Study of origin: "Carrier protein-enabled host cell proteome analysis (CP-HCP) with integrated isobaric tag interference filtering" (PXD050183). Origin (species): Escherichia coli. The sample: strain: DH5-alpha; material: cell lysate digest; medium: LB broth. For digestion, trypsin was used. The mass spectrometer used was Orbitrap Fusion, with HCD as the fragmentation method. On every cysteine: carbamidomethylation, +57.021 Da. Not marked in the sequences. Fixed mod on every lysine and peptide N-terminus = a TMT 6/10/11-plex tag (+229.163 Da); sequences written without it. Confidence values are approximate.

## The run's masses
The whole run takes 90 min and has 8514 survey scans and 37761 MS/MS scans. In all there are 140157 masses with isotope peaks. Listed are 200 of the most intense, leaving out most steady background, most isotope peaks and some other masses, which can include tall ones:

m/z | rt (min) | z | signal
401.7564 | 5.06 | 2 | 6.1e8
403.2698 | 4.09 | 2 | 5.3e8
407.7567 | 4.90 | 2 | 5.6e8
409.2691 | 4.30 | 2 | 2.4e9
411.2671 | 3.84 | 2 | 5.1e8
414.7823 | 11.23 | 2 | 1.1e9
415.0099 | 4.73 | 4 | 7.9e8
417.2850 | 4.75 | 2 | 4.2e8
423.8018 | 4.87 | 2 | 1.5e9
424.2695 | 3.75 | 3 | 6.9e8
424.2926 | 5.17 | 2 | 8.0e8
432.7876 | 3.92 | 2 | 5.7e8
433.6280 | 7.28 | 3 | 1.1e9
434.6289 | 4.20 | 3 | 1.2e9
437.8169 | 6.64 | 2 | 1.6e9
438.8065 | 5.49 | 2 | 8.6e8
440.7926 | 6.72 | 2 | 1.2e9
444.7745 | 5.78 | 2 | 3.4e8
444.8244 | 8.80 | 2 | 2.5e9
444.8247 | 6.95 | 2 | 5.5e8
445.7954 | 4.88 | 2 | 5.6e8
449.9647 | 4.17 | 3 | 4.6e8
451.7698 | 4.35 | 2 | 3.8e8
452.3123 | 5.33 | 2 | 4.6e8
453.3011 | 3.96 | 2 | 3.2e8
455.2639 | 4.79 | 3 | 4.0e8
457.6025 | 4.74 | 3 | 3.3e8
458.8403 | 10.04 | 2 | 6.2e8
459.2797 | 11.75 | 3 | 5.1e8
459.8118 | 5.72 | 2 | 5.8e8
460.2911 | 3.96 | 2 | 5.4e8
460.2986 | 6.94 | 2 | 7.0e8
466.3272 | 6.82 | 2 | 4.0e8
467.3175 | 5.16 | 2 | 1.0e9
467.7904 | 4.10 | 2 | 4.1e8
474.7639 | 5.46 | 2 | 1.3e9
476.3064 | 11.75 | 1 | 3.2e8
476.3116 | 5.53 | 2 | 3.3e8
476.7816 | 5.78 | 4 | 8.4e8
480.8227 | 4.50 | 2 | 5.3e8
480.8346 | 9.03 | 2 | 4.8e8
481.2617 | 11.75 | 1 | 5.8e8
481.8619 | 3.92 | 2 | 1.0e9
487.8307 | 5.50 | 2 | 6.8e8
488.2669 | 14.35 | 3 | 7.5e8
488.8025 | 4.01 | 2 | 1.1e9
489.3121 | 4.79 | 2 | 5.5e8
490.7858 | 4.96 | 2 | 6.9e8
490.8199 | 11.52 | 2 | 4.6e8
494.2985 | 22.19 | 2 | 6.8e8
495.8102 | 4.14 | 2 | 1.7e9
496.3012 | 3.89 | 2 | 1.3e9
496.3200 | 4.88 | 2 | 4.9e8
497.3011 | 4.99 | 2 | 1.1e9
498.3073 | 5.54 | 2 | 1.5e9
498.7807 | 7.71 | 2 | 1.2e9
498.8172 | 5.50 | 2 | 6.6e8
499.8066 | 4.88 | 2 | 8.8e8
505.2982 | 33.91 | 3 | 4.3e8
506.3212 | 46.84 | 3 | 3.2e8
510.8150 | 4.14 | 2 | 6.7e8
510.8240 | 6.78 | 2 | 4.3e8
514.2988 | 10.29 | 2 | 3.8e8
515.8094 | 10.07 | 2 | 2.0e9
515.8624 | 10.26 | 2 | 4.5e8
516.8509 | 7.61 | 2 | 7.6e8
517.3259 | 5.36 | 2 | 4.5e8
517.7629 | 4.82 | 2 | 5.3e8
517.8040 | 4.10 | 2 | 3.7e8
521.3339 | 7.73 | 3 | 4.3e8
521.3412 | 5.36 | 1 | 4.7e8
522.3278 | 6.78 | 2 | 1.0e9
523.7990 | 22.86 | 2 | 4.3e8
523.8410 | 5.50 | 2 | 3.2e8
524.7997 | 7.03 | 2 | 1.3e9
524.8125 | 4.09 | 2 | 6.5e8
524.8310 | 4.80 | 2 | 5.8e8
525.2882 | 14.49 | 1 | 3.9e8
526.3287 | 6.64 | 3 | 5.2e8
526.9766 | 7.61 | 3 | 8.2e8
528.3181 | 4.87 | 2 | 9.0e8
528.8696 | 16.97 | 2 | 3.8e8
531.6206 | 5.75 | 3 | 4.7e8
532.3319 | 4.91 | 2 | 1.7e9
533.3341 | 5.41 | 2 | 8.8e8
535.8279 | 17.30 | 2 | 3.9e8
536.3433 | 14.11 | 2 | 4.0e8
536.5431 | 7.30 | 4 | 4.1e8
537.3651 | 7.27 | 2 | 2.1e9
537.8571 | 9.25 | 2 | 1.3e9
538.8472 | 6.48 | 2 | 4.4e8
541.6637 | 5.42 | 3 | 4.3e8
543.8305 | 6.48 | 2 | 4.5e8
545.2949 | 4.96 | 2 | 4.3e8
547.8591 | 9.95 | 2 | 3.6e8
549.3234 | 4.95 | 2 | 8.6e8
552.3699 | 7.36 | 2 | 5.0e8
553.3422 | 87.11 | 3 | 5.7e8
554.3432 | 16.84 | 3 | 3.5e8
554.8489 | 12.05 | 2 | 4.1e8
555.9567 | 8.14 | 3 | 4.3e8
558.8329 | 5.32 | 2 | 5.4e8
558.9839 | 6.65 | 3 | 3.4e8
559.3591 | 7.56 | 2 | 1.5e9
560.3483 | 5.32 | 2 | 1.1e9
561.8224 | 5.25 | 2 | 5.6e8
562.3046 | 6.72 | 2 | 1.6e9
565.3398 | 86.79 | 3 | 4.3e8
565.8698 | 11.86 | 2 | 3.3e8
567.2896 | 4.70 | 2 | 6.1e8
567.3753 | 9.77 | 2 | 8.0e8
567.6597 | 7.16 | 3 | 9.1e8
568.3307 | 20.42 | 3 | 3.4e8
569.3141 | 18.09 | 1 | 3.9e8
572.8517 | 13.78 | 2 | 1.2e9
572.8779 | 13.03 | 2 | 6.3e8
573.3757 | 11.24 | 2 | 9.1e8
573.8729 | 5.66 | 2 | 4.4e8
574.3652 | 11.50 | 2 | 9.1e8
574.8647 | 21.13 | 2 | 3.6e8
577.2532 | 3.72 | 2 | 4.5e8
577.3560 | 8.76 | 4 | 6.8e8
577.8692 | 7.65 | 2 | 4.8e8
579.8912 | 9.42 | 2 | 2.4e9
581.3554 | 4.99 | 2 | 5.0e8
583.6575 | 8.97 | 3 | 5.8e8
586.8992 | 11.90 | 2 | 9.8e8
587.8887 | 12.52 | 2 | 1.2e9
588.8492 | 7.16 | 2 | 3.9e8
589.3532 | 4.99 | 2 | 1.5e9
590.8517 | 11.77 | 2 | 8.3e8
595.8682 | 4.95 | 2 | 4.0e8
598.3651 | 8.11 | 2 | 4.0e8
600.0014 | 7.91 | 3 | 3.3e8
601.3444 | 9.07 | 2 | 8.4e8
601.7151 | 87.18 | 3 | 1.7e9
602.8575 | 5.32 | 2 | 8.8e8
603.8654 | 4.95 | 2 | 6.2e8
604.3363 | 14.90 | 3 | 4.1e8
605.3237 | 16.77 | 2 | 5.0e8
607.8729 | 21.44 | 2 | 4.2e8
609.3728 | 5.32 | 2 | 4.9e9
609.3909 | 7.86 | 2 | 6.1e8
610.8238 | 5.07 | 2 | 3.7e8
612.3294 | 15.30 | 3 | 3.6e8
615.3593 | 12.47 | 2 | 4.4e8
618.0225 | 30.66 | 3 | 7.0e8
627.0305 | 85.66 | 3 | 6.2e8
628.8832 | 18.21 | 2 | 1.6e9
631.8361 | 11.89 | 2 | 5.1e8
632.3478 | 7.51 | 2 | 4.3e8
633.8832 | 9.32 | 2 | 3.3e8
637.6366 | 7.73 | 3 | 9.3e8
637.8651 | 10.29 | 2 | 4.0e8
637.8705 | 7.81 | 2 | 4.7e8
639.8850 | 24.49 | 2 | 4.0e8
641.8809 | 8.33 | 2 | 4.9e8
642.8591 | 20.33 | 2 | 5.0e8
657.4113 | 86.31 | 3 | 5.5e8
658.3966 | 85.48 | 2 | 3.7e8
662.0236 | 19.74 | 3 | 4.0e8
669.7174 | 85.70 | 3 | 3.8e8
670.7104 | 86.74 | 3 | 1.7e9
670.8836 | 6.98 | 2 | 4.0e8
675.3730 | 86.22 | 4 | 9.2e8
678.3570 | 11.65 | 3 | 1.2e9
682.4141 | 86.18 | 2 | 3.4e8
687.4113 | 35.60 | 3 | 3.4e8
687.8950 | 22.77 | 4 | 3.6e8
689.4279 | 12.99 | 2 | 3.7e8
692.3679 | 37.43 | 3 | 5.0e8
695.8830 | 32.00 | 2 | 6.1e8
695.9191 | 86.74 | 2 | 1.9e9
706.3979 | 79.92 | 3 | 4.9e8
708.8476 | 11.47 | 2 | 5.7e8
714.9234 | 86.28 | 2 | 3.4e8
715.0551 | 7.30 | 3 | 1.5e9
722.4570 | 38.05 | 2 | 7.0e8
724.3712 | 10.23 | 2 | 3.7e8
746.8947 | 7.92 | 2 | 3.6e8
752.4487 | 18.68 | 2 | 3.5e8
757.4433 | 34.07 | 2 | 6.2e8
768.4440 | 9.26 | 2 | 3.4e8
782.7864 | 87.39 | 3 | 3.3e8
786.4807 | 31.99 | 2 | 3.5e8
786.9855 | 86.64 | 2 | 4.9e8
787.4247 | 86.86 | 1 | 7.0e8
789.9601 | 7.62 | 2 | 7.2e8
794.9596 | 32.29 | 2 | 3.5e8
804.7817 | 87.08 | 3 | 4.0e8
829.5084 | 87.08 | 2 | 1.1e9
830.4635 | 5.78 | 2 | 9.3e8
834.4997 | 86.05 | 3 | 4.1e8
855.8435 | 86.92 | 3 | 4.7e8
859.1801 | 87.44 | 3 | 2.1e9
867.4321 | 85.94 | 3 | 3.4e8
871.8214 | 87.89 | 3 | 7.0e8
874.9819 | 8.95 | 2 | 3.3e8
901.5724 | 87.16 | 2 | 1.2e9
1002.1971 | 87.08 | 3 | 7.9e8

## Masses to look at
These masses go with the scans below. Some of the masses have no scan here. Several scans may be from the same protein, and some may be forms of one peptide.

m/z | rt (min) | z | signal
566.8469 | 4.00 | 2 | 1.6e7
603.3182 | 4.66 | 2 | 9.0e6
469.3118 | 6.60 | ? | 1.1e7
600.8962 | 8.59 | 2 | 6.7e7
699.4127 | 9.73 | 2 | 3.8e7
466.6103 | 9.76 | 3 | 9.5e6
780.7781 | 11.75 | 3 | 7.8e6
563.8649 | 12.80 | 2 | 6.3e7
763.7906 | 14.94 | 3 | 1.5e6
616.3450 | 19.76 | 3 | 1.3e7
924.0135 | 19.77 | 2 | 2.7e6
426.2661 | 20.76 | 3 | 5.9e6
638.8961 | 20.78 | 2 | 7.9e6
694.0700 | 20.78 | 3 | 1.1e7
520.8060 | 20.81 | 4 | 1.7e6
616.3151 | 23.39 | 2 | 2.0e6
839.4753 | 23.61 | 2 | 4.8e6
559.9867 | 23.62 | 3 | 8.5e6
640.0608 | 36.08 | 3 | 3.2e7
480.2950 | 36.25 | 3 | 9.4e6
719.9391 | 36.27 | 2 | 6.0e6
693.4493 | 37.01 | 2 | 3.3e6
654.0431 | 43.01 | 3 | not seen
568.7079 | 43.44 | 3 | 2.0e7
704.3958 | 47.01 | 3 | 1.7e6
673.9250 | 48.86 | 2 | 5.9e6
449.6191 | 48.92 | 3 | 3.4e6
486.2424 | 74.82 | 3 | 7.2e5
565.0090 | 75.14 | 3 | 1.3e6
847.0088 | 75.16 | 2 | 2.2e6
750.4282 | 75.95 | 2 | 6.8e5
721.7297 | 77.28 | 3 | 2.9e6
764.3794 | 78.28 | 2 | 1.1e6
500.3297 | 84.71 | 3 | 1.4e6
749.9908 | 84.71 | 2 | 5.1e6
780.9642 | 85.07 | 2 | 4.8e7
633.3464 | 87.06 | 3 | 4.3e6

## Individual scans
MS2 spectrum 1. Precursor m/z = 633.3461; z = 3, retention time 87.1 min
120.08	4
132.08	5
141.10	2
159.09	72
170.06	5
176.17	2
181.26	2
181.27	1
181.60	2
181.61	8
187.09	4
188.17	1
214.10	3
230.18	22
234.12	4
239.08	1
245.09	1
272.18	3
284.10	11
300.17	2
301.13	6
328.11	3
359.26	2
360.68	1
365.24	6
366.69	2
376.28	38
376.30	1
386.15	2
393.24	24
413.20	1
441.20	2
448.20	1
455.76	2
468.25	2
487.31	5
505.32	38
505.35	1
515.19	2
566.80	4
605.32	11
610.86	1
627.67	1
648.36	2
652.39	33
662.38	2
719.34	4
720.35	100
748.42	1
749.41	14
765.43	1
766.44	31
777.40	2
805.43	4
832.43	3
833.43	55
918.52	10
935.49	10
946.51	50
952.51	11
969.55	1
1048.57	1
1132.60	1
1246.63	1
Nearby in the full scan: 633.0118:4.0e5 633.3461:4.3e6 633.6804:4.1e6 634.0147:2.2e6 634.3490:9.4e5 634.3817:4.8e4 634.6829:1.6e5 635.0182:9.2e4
Fragment ions:
- b4, 720.35
- imm(W), 159.09
- b5, 833.43
- b6, 946.51
- y2, 505.32
- y1, 376.28
- y3, 652.39
- y4, 766.44
- b1, 393.24
- y4-NH3, 749.41
- y5, 952.51
- b3, 605.32
- y5-NH3, 935.49
- a6, 918.52
- a1, 365.24
- internal WN, 301.13
- y2-H2O, 487.31
- imm(F), 120.08
- a5, 805.43
- internal PDD, 328.11
- internal LW-CO, 272.18
- internal LW, 300.17
- internal PDDI, 441.20
- y1-NH3, 359.26
- y5-NH3^2+, 468.25
- y6-NH3, 1048.57
- parent-NH3^3+, 627.67
- b8, 1246.63
- b7, 1132.60
- y4-H2O, 748.42
Putative peptide: YPDDILWNFEK
Assignment confidence: very high

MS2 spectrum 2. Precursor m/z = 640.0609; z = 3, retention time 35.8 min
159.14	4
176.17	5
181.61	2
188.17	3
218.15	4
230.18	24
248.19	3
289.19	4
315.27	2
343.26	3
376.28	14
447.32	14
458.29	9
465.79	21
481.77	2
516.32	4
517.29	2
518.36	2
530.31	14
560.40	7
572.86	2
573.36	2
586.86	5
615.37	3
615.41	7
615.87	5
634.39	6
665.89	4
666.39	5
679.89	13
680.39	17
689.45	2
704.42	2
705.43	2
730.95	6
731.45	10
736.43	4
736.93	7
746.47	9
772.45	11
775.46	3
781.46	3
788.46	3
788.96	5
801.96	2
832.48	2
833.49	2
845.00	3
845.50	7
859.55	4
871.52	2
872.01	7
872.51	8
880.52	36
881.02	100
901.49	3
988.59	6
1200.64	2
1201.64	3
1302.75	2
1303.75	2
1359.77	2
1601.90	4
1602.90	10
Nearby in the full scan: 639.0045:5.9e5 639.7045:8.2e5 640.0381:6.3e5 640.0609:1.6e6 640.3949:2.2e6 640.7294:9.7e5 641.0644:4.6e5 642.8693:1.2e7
Fragment ions:
- b4^2+, 465.79
- b8^2+ iso1, 680.39
- y2, 447.32
- y1, 376.28
- b5^2+, 530.31
- b8^2+, 679.89
- y9^2+ iso1, 731.45
- b2, 458.29
- y5, 746.47
- b9^2+ iso1, 736.93
- y3, 560.40
- parent-NH3^3+, 634.39
- y9^2+, 730.95
- y7, 988.59
- y10^2+ iso1, 788.96
- b6^2+, 586.86
- b9^2+, 736.43
- y6, 859.55
- b7^2+, 615.37
- b1, 343.26
- y10^2+, 788.46
- y4, 689.45
- a1, 315.27
Putative peptide: LDKDELGEIAK
Assignment confidence: very high

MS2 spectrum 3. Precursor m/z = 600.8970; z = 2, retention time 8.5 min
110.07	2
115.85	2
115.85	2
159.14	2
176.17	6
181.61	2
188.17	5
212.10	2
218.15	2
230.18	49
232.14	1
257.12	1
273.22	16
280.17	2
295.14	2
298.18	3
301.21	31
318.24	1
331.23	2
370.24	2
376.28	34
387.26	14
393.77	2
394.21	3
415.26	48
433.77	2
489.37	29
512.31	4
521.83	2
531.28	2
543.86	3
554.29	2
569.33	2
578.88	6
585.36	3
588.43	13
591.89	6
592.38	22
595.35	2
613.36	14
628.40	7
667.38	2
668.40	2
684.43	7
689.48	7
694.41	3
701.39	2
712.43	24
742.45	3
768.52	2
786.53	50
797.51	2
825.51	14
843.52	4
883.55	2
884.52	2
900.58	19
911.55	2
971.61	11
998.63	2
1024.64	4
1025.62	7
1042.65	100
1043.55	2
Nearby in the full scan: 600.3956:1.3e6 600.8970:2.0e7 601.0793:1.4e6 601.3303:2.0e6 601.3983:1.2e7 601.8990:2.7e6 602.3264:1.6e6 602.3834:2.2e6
Fragment ions:
- y5, 786.53
- b2, 415.26
- y1, 376.28
- b1, 301.21
- y2, 489.37
- b5, 712.43
- parent-NH3^2+, 592.38
- y6, 900.58
- a1, 273.22
- b6, 825.51
- b4, 613.36
- a2, 387.26
- y3, 588.43
- y4, 689.48
- a5, 684.43
- parent-H2O^2+, 591.89
- b3, 512.31
- b5-H2O, 694.41
- internal PTV, 298.18
- a4, 585.36
- y6-NH3, 883.55
- y5-H2O, 768.52
- a6, 797.51
- y5^2+, 393.77
- internal NP, 212.10
- b4-H2O, 595.35
Putative peptide: ANPTVIK
Assignment confidence: very high

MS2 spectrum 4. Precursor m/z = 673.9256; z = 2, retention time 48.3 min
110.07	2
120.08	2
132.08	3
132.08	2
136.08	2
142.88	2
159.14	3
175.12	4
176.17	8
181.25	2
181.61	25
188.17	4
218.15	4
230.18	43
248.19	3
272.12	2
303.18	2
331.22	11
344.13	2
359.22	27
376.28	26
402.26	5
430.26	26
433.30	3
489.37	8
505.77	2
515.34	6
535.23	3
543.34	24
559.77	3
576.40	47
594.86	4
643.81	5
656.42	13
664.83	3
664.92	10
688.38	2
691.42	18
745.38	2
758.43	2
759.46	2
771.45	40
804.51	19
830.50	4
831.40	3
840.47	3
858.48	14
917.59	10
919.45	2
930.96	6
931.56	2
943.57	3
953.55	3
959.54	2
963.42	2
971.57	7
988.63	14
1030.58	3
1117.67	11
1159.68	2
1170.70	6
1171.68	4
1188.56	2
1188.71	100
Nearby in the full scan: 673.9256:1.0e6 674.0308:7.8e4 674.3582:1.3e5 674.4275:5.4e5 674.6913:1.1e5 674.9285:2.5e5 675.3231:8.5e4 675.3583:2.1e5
Fragment ions:
- y3, 576.40
- b5, 771.45
- b1, 359.22
- y1, 376.28
- b2, 430.26
- b3, 543.34
- y5, 804.51
- y4, 691.42
- y7, 988.63
- b6, 858.48
- b4, 656.42
- a1, 331.22
- y6, 917.59
- parent-H2O^2+, 664.92
- y2, 489.37
- b7, 971.57
- a3, 515.34
- a2, 402.26
- b7-H2O, 953.55
- b6-H2O, 840.47
- a7, 943.57
Putative peptide: EALLDSLK
Assignment confidence: very high

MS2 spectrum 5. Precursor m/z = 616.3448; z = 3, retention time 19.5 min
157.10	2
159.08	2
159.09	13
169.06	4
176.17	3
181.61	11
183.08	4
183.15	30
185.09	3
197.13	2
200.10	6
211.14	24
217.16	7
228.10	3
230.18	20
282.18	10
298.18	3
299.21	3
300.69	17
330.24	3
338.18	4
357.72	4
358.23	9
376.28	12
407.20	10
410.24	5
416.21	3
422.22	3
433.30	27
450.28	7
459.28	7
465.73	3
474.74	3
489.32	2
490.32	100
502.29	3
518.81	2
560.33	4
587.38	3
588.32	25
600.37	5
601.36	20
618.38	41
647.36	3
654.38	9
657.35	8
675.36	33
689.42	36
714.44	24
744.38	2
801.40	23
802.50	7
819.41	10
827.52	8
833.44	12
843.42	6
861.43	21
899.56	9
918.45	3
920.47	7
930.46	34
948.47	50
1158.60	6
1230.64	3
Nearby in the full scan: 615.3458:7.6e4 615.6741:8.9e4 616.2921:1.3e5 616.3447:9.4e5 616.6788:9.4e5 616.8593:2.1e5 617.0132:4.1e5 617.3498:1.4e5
Fragment ions:
- y3, 490.32
- b6, 948.47
- y4, 618.38
- y5, 689.42
- b6-H2O, 930.46
- b4, 675.36
- internal PL-CO, 183.15
- y2, 433.30
- b3, 588.32
- internal PL, 211.14
- b5, 861.43
- y4-NH3, 601.36
- imm(W), 159.09
- y1, 376.28
- a5, 833.44
- internal PLA, 282.18
- y7, 899.56
- b1, 358.23
- b4-H2O, 657.35
- b2, 459.28
- y6, 802.50
- y7^2+, 450.28
- a6, 920.47
- y2^2+, 217.16
- internal AQ, 200.10
- b5-H2O, 843.42
- b8, 1158.60
- y4-H2O, 600.37
- a3, 560.33
- a4, 647.36
- a1, 330.24
- internal SP, 185.09
- internal SPL, 298.18
- internal SP-CO, 157.10
Putative peptide: QTESWSPLAQGGK
Assignment confidence: very high

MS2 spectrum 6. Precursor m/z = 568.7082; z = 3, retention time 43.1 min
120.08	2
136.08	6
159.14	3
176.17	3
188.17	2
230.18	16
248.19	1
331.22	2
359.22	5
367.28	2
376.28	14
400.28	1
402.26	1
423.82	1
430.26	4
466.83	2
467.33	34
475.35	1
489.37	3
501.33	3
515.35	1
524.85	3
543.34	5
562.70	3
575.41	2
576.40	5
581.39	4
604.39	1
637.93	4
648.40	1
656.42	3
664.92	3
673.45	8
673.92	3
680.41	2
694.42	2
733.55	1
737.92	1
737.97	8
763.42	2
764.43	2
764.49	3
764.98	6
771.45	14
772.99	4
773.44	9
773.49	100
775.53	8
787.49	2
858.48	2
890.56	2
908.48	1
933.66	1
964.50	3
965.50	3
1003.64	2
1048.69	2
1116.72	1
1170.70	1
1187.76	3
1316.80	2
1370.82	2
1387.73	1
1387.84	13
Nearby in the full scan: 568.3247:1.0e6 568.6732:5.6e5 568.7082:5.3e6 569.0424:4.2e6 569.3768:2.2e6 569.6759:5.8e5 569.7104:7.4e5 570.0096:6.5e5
Relative to scan 4, this peptide measures about 357.27 Da heavier. The peaks in common include that scan's b1, b2, b3, b4, b5, b6 and y1. Moved by the same mass: scan 4's y3 to 933.66 (y4 here), y4 to 1048.69 (y5 here).
Fragment ions:
- y4^2+, 467.33
- y1, 376.28
- b5, 771.45
- y8^2+, 673.45
- b1, 359.22
- b3, 543.34
- b2, 430.26
- y6^2+, 581.39
- y7^2+, 637.93
- b4, 656.42
- parent-H2O^3+, 562.70
- b8^2+, 664.92
- y5^2+, 524.85
- a1, 331.22
- y5, 1048.69
- b6, 858.48
- y2^2+, 367.28
- y3^2+, 423.82
- a2, 402.26
- y2, 733.55
- a3, 515.35
- y4, 933.66
Putative peptide: EALLDSLKK
Assignment confidence: very high

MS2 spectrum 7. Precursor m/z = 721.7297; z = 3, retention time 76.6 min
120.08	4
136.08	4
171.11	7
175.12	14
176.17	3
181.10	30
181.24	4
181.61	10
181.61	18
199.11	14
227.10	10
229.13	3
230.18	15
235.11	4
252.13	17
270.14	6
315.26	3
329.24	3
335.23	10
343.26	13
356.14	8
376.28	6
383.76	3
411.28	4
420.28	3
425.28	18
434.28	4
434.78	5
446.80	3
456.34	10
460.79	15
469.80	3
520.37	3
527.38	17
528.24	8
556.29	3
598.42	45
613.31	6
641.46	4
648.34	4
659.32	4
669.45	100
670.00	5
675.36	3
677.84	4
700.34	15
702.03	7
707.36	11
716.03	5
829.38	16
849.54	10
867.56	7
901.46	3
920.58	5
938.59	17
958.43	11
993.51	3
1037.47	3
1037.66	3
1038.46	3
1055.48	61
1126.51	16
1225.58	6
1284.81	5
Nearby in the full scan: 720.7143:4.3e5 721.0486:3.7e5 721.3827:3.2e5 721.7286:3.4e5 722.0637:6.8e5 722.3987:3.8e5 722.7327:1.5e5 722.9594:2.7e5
Fragment ions:
- b5, 669.45
- y9, 1055.48
- b4, 598.42
- internal PT-H2O, 181.10
- internal APT-H2O, 252.13
- b3, 527.38
- b8, 938.59
- y10, 1126.51
- y7, 829.38
- y6, 700.34
- internal PT, 199.11
- y1, 175.12
- b1, 343.26
- y8, 958.43
- b2, 456.34
- internal PE, 227.10
- b7-H2O, 849.54
- y9^2+, 528.24
- internal PEE, 356.14
- b7, 867.56
- internal AV, 171.11
- y11, 1225.58
- internal APT, 270.14
- y5, 613.31
- b8-H2O, 920.58
- imm(Y), 136.08
- imm(F), 120.08
- internal YA, 235.11
- a1, 315.26
- y9-NH3, 1038.46
- b9, 1037.66
- y2-NH3, 229.13
- y9-H2O, 1037.47
- y4, 556.29
Putative peptide: LIAAAPTAVAPEESGFYAR
Assignment confidence: very high

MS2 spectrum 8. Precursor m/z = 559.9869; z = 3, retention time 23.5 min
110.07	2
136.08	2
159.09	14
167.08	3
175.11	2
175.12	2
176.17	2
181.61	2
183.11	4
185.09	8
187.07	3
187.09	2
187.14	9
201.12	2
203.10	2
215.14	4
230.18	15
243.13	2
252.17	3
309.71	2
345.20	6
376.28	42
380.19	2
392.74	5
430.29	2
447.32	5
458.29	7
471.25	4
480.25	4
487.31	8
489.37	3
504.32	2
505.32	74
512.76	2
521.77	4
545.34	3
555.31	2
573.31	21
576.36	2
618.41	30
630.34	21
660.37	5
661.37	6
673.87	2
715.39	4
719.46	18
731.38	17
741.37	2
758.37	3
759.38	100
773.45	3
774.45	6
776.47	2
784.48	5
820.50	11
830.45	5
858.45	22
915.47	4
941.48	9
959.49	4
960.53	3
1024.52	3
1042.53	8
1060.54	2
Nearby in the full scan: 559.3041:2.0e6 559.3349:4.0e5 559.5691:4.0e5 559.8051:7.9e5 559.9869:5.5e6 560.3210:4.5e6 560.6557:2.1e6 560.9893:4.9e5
Fragment ions:
- b5, 759.38
- y2, 505.32
- y1, 376.28
- y3, 618.41
- b6, 858.45
- b3, 573.31
- b4, 630.34
- y4, 719.46
- a5, 731.38
- y5, 820.50
- b7-H2O, 941.48
- internal TL-CO, 187.14
- b8-H2O, 1042.53
- internal TT-H2O, 185.09
- y2-H2O, 487.31
- b2, 458.29
- b1, 345.20
- a6, 830.45
- internal TL, 215.14
- internal VT-H2O, 183.11
- b7, 959.49
- internal GE, 187.07
- internal TT-CO, 175.11
- a2, 430.29
- internal VT, 201.12
- b5-H2O, 741.37
- internal TT, 203.10
- b8, 1060.54
- internal LE, 243.13
- b3-H2O, 555.31
- y3^2+, 309.71
Putative peptide: DIDGEVTTLEK
Assignment confidence: very high

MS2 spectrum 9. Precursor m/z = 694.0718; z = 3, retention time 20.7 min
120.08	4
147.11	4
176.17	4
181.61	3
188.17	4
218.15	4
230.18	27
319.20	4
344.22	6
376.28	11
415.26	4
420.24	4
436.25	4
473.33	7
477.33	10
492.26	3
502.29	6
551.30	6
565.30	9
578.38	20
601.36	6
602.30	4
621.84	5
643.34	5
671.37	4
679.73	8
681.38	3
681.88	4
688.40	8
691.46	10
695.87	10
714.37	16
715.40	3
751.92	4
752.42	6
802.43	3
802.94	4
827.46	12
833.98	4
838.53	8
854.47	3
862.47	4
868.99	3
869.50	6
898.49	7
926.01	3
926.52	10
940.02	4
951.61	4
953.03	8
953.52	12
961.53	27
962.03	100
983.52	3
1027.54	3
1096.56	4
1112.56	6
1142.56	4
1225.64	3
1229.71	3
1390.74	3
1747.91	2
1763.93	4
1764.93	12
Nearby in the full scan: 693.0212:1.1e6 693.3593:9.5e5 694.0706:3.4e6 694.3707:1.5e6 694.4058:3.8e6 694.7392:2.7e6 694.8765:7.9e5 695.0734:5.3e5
Fragment ions:
- y3, 578.38
- y1, 376.28
- y4, 691.46
- y2, 477.33
- b8^2+, 565.30
- y5, 838.53
- parent-NH3^3+, 688.40
- b1, 344.22
- b11^2+ iso1, 752.42
- b4, 601.36
- b8-NH3, 1112.56
- b3, 502.29
- b9^2+, 621.84
- b2, 415.26
- imm(F), 120.08
- b6^2+, 436.25
- y6, 951.61
- b11^2+, 751.92
- b7-NH3^2+, 492.26
- b7-NH3, 983.52
- b12^2+, 802.43
- y13^2+, 868.99
- b9-NH3, 1225.64
- b5, 715.40
- b6-NH3, 854.47
Putative peptide: NASVNREELFITTK
Assignment confidence: very high

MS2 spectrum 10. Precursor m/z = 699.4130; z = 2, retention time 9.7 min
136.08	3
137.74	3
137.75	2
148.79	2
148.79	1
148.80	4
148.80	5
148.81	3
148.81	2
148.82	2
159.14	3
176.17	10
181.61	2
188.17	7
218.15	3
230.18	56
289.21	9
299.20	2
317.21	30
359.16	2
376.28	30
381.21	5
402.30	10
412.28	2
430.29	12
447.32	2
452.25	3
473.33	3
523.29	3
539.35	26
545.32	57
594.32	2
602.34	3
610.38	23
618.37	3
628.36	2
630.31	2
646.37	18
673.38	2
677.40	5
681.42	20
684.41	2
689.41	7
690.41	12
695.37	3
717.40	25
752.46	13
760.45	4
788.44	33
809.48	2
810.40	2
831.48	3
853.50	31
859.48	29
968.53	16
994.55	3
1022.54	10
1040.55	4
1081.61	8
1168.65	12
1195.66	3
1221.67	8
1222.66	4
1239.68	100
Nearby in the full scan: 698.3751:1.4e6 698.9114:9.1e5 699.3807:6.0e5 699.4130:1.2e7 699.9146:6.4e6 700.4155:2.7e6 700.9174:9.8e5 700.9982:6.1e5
Fragment ions:
- b3, 545.32
- b6, 788.44
- y6, 853.50
- b1, 317.21
- y1, 376.28
- b7, 859.48
- y2, 539.35
- b5, 717.40
- y3, 610.38
- y4, 681.42
- b4, 646.37
- y7, 968.53
- y5, 752.46
- b2, 430.29
- parent-H2O^2+, 690.41
- a2, 402.30
- b8, 1022.54
- a1, 289.21
- y8, 1081.61
- a5, 689.41
- a6, 760.45
- a8, 994.55
- a4, 618.37
- a7, 831.48
- imm(Y), 136.08
- b4-H2O, 628.36
- b2-H2O, 412.28
Putative peptide: SIDTAAAYK
Assignment confidence: very high

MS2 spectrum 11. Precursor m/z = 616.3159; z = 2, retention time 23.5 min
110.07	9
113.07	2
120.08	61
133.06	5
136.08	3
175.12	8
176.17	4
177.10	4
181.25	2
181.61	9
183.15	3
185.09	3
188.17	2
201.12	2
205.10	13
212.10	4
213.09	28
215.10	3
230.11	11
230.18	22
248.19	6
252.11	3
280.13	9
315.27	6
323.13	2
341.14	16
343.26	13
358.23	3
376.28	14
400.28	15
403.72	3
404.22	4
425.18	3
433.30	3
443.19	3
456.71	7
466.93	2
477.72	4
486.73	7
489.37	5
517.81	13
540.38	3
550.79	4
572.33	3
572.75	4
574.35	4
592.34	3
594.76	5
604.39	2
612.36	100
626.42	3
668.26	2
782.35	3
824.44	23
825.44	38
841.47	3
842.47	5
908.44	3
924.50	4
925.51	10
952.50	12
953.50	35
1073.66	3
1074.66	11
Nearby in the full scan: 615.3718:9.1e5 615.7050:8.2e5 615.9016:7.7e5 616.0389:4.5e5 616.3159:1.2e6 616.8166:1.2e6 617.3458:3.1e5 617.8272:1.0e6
Fragment ions:
- b4, 612.36
- imm(F), 120.08
- b6, 824.44
- internal PDQ, 341.14
- b2, 400.28
- b1, 343.26
- b7, 952.50
- y3, 280.13
- a1, 315.27
- y2, 133.06
- a7, 924.50
Putative peptide: LGPDPDQFGG
Assignment confidence: very high

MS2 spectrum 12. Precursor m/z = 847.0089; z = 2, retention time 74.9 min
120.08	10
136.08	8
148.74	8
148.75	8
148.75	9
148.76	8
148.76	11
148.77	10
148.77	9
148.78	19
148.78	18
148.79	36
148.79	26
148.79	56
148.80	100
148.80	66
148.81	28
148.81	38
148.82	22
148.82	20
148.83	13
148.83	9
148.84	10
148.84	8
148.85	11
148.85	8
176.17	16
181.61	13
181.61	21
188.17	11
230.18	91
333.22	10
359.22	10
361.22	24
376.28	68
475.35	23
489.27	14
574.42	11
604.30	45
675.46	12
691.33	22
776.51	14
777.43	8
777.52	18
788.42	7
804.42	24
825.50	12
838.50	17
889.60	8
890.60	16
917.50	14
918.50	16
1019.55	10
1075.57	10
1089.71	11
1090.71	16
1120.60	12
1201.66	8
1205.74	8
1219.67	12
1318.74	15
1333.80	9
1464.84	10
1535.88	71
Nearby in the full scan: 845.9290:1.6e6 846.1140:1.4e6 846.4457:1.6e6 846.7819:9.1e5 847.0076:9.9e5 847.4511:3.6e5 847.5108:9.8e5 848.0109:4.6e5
Fragment ions:
- y1, 376.28
- b3, 604.30
- b1, 361.22
- b5, 804.42
- y2, 475.35
- b4, 691.33
- parent-NH3^2+, 838.50
- b6 iso1, 918.50
- b6, 917.50
- b2, 489.27
- y5, 776.51
- y4, 675.46
- y8, 1089.71
- y3, 574.42
- a1, 333.22
- b9-NH3, 1201.66
- y6, 889.60
Putative peptide: MQDSILTTVVK
Assignment confidence: very high

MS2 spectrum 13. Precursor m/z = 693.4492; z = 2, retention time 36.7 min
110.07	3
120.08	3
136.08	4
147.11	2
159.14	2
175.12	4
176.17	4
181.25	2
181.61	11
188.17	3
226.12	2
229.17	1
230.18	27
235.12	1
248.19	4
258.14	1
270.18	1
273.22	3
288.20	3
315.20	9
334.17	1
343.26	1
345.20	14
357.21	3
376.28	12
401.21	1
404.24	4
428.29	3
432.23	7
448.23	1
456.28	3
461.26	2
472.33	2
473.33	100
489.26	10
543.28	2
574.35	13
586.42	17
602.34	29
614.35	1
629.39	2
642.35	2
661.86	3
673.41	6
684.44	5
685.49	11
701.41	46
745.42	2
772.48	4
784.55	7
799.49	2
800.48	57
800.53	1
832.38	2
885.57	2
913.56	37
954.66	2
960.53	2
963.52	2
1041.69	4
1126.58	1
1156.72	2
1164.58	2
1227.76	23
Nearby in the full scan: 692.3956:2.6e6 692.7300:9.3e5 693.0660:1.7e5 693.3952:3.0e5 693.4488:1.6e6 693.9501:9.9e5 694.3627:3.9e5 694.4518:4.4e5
Fragment ions:
- y2, 473.33
- b6, 800.48
- b5, 701.41
- b7, 913.56
- b4, 602.34
- y3, 586.42
- b1, 345.20
- a4, 574.35
- y1, 376.28
- y4, 685.49
- b3, 489.26
- y5, 784.55
- b2, 432.23
- a5, 673.41
- parent-H2O^2+, 684.44
- y8, 1041.69
- a2, 404.24
- a6, 772.48
- y7, 954.66
- a7, 885.57
- a3, 461.26
Putative peptide: DSGLVVIPK
Assignment confidence: very high

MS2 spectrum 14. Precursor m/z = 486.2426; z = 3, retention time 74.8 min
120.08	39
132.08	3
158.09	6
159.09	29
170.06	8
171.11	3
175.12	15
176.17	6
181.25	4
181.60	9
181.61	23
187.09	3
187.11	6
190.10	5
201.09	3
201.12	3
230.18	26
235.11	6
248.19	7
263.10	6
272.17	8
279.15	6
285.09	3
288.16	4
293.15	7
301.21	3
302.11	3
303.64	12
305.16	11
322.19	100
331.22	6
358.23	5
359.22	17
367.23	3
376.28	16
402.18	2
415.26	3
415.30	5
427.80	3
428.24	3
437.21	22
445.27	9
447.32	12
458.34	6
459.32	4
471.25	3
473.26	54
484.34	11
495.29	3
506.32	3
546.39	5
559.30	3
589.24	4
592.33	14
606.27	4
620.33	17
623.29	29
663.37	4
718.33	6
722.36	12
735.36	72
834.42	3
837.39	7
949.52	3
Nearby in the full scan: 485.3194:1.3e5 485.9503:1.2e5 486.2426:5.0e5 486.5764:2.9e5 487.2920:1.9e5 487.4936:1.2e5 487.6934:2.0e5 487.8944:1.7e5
Fragment ions:
- y2, 322.19
- b4, 735.36
- imm(F), 120.08
- y4, 623.29
- imm(W), 159.09
- y3, 437.21
- b3, 620.33
- y1, 175.12
- a3, 592.33
- y5, 722.36
- y4-NH3^2+, 303.64
- y2-NH3, 305.16
- y6, 837.39
- y1-NH3, 158.09
- b4-NH3, 718.33
- internal FD-CO, 235.11
- internal FD, 263.10
- y4-NH3, 606.27
- b5, 834.42
- internal WD, 302.11
Putative peptide: ENFDVWDFR
Assignment confidence: very high

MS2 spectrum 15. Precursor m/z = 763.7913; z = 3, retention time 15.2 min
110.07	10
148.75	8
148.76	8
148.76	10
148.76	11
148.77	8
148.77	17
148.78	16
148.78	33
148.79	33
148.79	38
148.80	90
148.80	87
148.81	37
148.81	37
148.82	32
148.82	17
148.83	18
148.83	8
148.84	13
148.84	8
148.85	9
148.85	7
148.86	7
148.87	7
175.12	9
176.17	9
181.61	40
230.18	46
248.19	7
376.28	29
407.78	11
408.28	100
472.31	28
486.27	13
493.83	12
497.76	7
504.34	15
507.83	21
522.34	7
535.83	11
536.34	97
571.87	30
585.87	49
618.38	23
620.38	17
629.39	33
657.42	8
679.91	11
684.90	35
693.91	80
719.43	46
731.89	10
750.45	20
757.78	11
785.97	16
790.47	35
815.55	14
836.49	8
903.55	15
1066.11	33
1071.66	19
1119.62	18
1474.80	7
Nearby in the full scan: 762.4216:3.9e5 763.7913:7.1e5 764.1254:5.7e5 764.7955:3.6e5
Fragment ions:
- b3^2+, 408.28
- b6^2+, 536.34
- b9^2+, 693.91
- b7^2+, 585.87
- y4, 719.43
- y5, 790.47
- b9-H2O^2+, 684.90
- b8^2+, 629.39
- y1, 376.28
- b4^2+, 472.31
- y3, 618.38
- b5^2+, 507.83
- b10^2+, 750.45
- b6, 1071.66
- y8, 1119.62
- b8-H2O^2+, 620.38
- b11^2+, 785.97
- y2, 504.34
- y6, 903.55
- b3, 815.55
- parent-H2O^3+, 757.78
- b12^2+, 836.49
- y12, 1474.80
Putative peptide: KLDQAGVSELATNQK
Assignment confidence: very high

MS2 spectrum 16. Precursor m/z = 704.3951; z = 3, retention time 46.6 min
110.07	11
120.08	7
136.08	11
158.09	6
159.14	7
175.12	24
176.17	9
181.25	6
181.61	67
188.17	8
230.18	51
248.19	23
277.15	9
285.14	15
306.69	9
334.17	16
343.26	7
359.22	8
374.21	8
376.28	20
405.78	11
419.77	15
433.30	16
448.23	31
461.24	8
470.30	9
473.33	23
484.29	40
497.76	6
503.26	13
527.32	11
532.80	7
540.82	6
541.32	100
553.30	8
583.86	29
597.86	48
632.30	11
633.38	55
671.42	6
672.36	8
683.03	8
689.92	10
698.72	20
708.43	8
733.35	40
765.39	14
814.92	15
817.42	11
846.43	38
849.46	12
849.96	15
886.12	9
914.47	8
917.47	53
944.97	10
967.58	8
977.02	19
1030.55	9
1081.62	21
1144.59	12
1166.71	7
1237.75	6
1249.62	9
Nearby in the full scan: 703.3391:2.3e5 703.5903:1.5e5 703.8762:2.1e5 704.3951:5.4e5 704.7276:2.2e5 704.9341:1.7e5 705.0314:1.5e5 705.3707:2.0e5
Fragment ions:
- b7^2+, 541.32
- b9^2+, 633.38
- y8, 917.47
- b8^2+, 597.86
- b6^2+, 484.29
- y6, 733.35
- y7, 846.43
- y1, 175.12
- b7, 1081.62
- parent-NH3^3+, 698.72
- y14^2+, 814.92
- b5^2+, 419.77
- y4, 503.26
- y10, 1144.59
- y5, 632.30
- b10^2+, 689.92
- y9, 1030.55
- b3^2+, 306.69
- b6, 967.58
- y3, 374.21
- b4-NH3, 708.43
- b7-NH3^2+, 532.80
- y1-NH3, 158.09
Putative peptide: RPELLENLALTEEQAR
Assignment confidence: very high

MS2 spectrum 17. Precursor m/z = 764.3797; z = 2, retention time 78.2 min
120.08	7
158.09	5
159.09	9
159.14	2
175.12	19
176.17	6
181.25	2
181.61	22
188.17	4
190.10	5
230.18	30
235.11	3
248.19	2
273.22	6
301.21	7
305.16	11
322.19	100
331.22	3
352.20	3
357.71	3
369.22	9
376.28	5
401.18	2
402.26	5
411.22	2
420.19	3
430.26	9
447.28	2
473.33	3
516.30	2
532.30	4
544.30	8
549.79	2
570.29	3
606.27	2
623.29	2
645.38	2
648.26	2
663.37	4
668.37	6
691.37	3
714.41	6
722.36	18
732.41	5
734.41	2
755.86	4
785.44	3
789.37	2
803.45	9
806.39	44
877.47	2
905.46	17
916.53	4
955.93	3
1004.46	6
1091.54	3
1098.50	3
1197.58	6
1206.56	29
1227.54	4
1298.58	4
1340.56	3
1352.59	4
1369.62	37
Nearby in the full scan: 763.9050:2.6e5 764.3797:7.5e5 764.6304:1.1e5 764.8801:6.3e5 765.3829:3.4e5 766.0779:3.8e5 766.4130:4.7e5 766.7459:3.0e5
Relative to scan 14, the neutral mass is about 71.04 Da heavier. The peaks in common include scan 14's y1, y2, y4 and y5. Shifted by that mass: that scan's b3 to 691.37 (b4 here), b4 to 806.39 (b5 here), b5 to 905.46 (b6 here).
Fragment ions:
- y2, 322.19
- b5, 806.39
- b8, 1206.56
- y1, 175.12
- y5, 722.36
- b6, 905.46
- y2-NH3, 305.16
- imm(W), 159.09
- b2, 430.26
- b3, 544.30
- b1, 301.21
- imm(F), 120.08
- y1-NH3, 158.09
- a2, 402.26
- y9, 1227.54
- a4, 663.37
- parent-NH3^2+, 755.86
- b7, 1091.54
- b4, 691.37
- y3-NH3, 420.19
- y8, 1098.50
- internal DVW, 401.18
- b5-NH3, 789.37
- y4, 623.29
- a3, 516.30
- y4-NH3, 606.27
- a6, 877.47
Putative peptide: AENFDVWDFR
Assignment confidence: very high

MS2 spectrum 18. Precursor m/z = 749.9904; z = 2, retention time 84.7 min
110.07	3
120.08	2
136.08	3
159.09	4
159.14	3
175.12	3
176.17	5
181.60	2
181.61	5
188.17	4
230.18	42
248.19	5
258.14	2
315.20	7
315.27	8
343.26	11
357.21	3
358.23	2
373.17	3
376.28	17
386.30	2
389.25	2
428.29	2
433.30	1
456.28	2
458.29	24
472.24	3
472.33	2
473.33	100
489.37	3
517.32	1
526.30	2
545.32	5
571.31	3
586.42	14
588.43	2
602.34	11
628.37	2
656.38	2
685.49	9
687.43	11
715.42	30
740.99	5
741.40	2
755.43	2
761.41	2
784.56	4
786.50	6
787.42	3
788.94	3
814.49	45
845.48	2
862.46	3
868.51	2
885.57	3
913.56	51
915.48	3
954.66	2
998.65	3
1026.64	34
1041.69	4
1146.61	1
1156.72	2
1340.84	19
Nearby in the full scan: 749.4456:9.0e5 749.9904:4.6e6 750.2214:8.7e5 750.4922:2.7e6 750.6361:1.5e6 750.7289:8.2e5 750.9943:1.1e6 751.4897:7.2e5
Relative to scan 13, the neutral mass is about 113.08 Da heavier. Shared peaks include that scan's y1, y2, y3, y4, y5, y7 and y8. Moved by the same mass: scan 13's b1 to 458.29 (b2 here), b2 to 545.32 (b3 here), b3 to 602.34 (b4 here), b4 to 715.42 (b5 here), b5 to 814.49 (b6 here).
Fragment ions:
- y2, 473.33
- b7, 913.56
- b6, 814.49
- b8, 1026.64
- b5, 715.42
- b2, 458.29
- y1, 376.28
- y3, 586.42
- b4, 602.34
- b1, 343.26
- a5, 687.43
- y4, 685.49
- a1, 315.27
- a6, 786.50
- b3, 545.32
- parent-H2O^2+, 740.99
- y8, 1041.69
- y5, 784.56
- a7, 885.57
- a8, 998.65
- y9, 1156.72
- y7, 954.66
- internal SGL, 258.14
- a3, 517.32
Putative peptide: LDSGLVVIPK
Assignment confidence: very high

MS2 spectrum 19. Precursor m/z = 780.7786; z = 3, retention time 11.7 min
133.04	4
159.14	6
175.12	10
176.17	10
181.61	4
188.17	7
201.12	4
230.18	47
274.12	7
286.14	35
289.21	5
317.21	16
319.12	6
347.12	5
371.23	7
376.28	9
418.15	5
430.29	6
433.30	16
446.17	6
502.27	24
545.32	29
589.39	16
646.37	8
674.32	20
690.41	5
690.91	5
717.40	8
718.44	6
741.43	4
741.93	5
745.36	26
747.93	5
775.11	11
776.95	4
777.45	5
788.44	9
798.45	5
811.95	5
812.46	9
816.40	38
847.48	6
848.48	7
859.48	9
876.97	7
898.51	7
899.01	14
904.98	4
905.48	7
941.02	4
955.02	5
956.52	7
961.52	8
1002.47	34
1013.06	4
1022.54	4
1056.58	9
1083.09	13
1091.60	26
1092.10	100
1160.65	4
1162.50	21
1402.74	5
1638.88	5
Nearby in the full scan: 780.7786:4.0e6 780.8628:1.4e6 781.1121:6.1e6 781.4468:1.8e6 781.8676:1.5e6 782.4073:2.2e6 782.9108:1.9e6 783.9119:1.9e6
Against scan 10, this peptide measures about 942.50 Da heavier. Recurring here: that scan's b2, b3, b4, b5, b6, b7, b8 and y1.
Fragment ions:
- internal EGV, 286.14
- b3, 545.32
- y4, 589.39
- y2, 433.30
- b1, 317.21
- y13^2+ iso1, 899.01
- parent-NH3^3+, 775.11
- b7, 859.48
- b6, 788.44
- b11^2+ iso1, 812.46
- y1, 376.28
- b4, 646.37
- y7, 961.52
- b5, 717.40
- b13^2+ iso1, 905.48
- y13^2+, 898.51
- b2, 430.29
- y5, 718.44
- y6, 847.48
- b11^2+, 811.95
- b9^2+ iso1, 690.91
- a1, 289.21
- y10^2+ iso1, 777.45
- b9^2+, 690.41
- y9^2+ iso1, 741.93
- b13^2+, 904.98
- y9^2+, 741.43
- y10^2+, 776.95
- b8, 1022.54
Putative peptide: SIDTAAAYKNEEGVGK
Assignment confidence: very high

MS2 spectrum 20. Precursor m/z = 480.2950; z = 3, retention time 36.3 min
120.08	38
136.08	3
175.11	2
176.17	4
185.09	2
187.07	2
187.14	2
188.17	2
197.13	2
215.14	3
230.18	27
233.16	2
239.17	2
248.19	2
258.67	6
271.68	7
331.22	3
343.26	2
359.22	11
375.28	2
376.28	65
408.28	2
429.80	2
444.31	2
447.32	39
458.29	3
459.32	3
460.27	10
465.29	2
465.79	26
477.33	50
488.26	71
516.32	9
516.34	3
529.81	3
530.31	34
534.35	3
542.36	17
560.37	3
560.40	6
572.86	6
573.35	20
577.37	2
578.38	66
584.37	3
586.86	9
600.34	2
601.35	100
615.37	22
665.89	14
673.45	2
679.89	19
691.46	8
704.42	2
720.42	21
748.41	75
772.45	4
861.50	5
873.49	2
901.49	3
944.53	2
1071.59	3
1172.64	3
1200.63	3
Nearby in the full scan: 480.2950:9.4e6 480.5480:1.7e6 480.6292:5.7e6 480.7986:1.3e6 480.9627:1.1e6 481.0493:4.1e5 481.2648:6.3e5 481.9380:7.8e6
Against scan 9, this peptide measures about 641.33 Da lighter. Recurring here: that scan's y1, y2, y3 and y4.
Fragment ions:
- b3, 601.35
- b4, 748.41
- b2, 488.26
- y3, 578.38
- y1, 376.28
- y2, 477.33
- imm(F), 120.08
- a4, 720.42
- a3, 573.35
- b1, 359.22
- a2, 460.27
- y4, 691.46
- b5, 861.50
- y3-H2O, 560.37
- y2-H2O, 459.32
- a1, 331.22
- y4-H2O, 673.45
- y2^2+, 239.17
- b6-H2O, 944.53
Putative peptide: EELFITTK
Assignment confidence: very high

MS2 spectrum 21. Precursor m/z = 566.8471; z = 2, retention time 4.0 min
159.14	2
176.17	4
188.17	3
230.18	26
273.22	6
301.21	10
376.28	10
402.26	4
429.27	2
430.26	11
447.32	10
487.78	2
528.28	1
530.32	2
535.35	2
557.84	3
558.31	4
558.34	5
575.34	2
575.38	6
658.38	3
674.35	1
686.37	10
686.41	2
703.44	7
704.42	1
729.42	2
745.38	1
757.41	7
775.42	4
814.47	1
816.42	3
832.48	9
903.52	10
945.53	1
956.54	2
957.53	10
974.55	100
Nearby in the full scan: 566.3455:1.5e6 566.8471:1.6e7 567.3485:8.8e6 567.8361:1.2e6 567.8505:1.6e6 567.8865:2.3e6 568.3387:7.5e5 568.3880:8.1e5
Fragment ions:
- y1, 376.28
- b6, 686.37
- y2, 447.32
- b1, 301.21
- y7, 832.48
- b7, 757.41
- a1, 273.22
- parent-NH3^2+, 558.34
- a6, 658.38
- parent-H2O^2+, 557.84
- a7, 729.42
- y7-H2O, 814.47
Putative peptide: AAAGEGAK
Assignment confidence: moderate
Runners-up: AAGAEGAK (very low)
The order of two neighbouring residues is in doubt.

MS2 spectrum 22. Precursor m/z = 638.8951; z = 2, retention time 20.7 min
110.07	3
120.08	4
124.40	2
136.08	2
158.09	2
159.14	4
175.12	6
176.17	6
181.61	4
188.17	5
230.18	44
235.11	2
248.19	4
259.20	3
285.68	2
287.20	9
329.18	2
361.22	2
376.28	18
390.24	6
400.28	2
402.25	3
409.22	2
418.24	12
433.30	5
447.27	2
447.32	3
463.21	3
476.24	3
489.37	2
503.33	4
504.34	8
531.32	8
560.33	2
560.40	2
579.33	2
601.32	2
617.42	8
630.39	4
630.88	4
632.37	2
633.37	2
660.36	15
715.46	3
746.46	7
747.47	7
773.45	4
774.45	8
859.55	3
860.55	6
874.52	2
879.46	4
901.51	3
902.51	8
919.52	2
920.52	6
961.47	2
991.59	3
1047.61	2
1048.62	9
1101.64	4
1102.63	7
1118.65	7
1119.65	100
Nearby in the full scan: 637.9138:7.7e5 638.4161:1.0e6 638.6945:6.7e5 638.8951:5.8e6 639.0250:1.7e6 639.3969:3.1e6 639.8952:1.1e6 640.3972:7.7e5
Fragment ions:
- y1, 376.28
- b4, 660.36
- b2, 418.24
- b1, 287.20
- y3, 617.42
- y2, 504.34
- b3, 531.32
- y4, 746.46
- a2, 390.24
- b5, 773.45
- a3, 503.33
- parent-NH3^2+, 630.39
- a1, 259.20
- b6, 901.51
- y5, 859.55
- a4, 632.37
Putative peptide: GMIELQK
Assignment confidence: very high

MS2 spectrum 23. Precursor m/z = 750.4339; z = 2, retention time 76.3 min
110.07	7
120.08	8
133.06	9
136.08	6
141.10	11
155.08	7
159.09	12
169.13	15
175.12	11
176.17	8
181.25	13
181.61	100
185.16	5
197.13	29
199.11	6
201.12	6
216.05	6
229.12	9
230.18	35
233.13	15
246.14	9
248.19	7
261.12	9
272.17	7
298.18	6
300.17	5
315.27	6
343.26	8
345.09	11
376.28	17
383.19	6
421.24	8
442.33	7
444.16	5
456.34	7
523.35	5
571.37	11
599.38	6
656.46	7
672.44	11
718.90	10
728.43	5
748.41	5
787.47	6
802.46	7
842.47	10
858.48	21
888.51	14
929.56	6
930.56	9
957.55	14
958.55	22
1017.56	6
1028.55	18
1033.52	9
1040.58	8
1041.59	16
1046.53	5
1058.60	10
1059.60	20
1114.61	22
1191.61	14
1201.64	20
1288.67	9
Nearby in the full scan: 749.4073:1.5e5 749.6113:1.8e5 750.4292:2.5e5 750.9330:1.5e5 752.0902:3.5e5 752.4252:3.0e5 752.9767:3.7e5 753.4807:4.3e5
Fragment ions:
- b6, 858.48
- b7, 957.55
- b3, 571.37
- b8, 1058.60
- y2, 246.14
- y1, 133.06
- y2-NH3, 229.12
- b1, 343.26
- b8-H2O, 1040.58
- b2, 456.34
- a7, 929.56
- a1, 315.27
Putative peptide: LIDETGVTPVIN
Assignment confidence: high

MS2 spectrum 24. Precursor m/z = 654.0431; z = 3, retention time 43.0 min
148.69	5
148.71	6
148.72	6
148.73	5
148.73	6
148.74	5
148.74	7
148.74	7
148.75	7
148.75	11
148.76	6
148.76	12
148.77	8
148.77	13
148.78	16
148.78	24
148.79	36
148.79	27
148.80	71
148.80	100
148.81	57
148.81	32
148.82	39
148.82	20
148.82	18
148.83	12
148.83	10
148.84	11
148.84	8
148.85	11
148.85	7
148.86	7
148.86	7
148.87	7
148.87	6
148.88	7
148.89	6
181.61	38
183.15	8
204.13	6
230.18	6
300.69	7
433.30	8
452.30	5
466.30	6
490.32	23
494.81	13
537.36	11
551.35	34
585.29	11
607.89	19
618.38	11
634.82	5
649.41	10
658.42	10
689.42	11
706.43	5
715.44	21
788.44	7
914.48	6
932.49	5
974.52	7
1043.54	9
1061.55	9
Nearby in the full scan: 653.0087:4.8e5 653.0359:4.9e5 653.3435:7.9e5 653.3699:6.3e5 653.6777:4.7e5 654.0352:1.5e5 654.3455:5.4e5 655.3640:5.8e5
Relative to scan 5, the neutral mass is about 113.09 Da heavier. Shared peaks include that scan's y2, y3, y4 and y5. Shifted by that mass: scan 5's b4 to 788.44 (b5 here), b5 to 974.52 (b6 here), b6 to 1061.55 (b7 here).
Fragment ions:
- y3, 490.32
- y4, 618.38
- y5, 689.42
- b7, 1061.55
- b7-H2O, 1043.54
- y2, 433.30
- b5, 788.44
- b6, 974.52
Putative peptide: IQTESWSPLAQGGK
Assignment confidence: high

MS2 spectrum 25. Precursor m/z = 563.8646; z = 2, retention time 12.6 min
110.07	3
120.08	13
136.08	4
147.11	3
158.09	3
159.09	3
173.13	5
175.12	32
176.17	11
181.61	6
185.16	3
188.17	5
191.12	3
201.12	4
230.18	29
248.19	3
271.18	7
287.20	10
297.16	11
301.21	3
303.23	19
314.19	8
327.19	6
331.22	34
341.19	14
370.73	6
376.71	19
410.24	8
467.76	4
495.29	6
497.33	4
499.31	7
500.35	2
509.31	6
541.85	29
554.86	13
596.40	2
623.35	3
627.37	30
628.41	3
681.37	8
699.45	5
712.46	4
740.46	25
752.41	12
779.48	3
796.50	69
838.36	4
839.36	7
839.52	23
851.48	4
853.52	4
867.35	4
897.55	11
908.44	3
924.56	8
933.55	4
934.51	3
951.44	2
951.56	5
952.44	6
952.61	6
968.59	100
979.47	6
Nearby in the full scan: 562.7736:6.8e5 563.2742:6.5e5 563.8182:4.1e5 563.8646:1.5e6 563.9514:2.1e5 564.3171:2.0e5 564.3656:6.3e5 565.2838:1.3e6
Fragment ions:
- y7, 796.50
- b1, 331.22
- y1, 175.12
- b4, 627.37
- b5, 740.46
- b6, 839.52
- a1, 303.23
- parent-H2O^2+, 554.86
- internal PAQ, 297.16
- internal PAQI, 410.24
- b3, 499.31
- y2-NH3, 271.18
- internal PAQIV, 509.31
- b7, 952.61
- y6, 699.45
- a5, 712.46
- y7-NH3, 779.48
- y1-NH3, 158.09
- y5, 628.41
- y4, 500.35
Putative peptide: TPAQIVIR
Assignment confidence: very high

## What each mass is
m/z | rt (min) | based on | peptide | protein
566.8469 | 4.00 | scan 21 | AAAGEGAK (uncertain) | trmD, if the peptide is right
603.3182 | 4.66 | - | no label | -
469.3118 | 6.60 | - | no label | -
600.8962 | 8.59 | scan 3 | ANPTVIK | dkgA
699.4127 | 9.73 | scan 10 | SIDTAAAYK | dkgA
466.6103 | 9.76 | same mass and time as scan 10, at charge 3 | SIDTAAAYK | dkgA
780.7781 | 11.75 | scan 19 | SIDTAAAYKNEEGVGK | dkgA
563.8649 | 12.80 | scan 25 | TPAQIVIR | dkgA
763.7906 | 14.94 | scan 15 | KLDQAGVSELATNQK | trmD
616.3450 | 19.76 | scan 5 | QTESWSPLAQGGK | dkgA
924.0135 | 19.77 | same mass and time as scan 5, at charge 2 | QTESWSPLAQGGK | dkgA
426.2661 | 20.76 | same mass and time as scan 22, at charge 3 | GMIELQK | dkgA
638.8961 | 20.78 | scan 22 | GMIELQK | dkgA
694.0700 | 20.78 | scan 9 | NASVNREELFITTK | dkgA
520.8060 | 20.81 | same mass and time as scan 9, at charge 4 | NASVNREELFITTK | dkgA
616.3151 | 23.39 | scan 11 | LGPDPDQFGG | dkgA
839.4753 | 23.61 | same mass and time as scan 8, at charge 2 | DIDGEVTTLEK | btuE
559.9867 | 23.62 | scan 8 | DIDGEVTTLEK | btuE
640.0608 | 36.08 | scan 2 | LDKDELGEIAK | dkgA
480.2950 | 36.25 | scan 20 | EELFITTK | dkgA
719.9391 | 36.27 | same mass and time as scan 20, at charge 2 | EELFITTK | dkgA
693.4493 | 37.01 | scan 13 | DSGLVVIPK | dkgA
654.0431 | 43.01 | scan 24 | IQTESWSPLAQGGK | dkgA
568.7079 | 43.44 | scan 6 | EALLDSLKK | dkgA
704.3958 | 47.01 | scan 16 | RPELLENLALTEEQAR | trmD
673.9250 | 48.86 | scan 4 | EALLDSLK | dkgA
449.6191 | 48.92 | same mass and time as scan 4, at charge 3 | EALLDSLK | dkgA
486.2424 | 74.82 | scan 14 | ENFDVWDFR | dkgA
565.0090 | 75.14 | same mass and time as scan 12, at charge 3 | MQDSILTTVVK | btuE
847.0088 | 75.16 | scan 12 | MQDSILTTVVK | btuE
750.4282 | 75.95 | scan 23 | LIDETGVTPVIN | dkgA
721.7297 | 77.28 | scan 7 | LIAAAPTAVAPEESGFYAR | btuE
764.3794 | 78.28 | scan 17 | AENFDVWDFR | dkgA
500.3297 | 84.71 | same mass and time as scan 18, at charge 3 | LDSGLVVIPK | dkgA
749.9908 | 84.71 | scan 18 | LDSGLVVIPK | dkgA
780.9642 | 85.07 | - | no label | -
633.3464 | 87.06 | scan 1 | YPDDILWNFEK | btuE

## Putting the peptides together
- Scans 1, 7, 8 and 12: 4 peptides of Thioredoxin/glutathione peroxidase BtuE (btuE, P06610). These scans cover residues 1-22, 111-129 and 139-149 of its 183 residues.
- Scans 2, 3, 4, 5, 6, 9, 10, 11, 13, 14, 17, 18, 19, 20, 22, 23, 24 and 25: 18 peptides of Methylglyoxal reductase DkgA (dkgA, Q46857). These scans cover residues 2-8, 44-59, 63-76, 87-95, 122-128, 148-159, 181-194, 212-219, 222-231, 239-259 and 266-275 of its 275 residues.
- Scans 15 and 16: 2 peptides of tRNA (guanine-N(1)-)-methyltransferase (trmD, P0A875). These scans cover residues 93-107 and 220-235 of its 255 residues. Scan 21 may belong here too.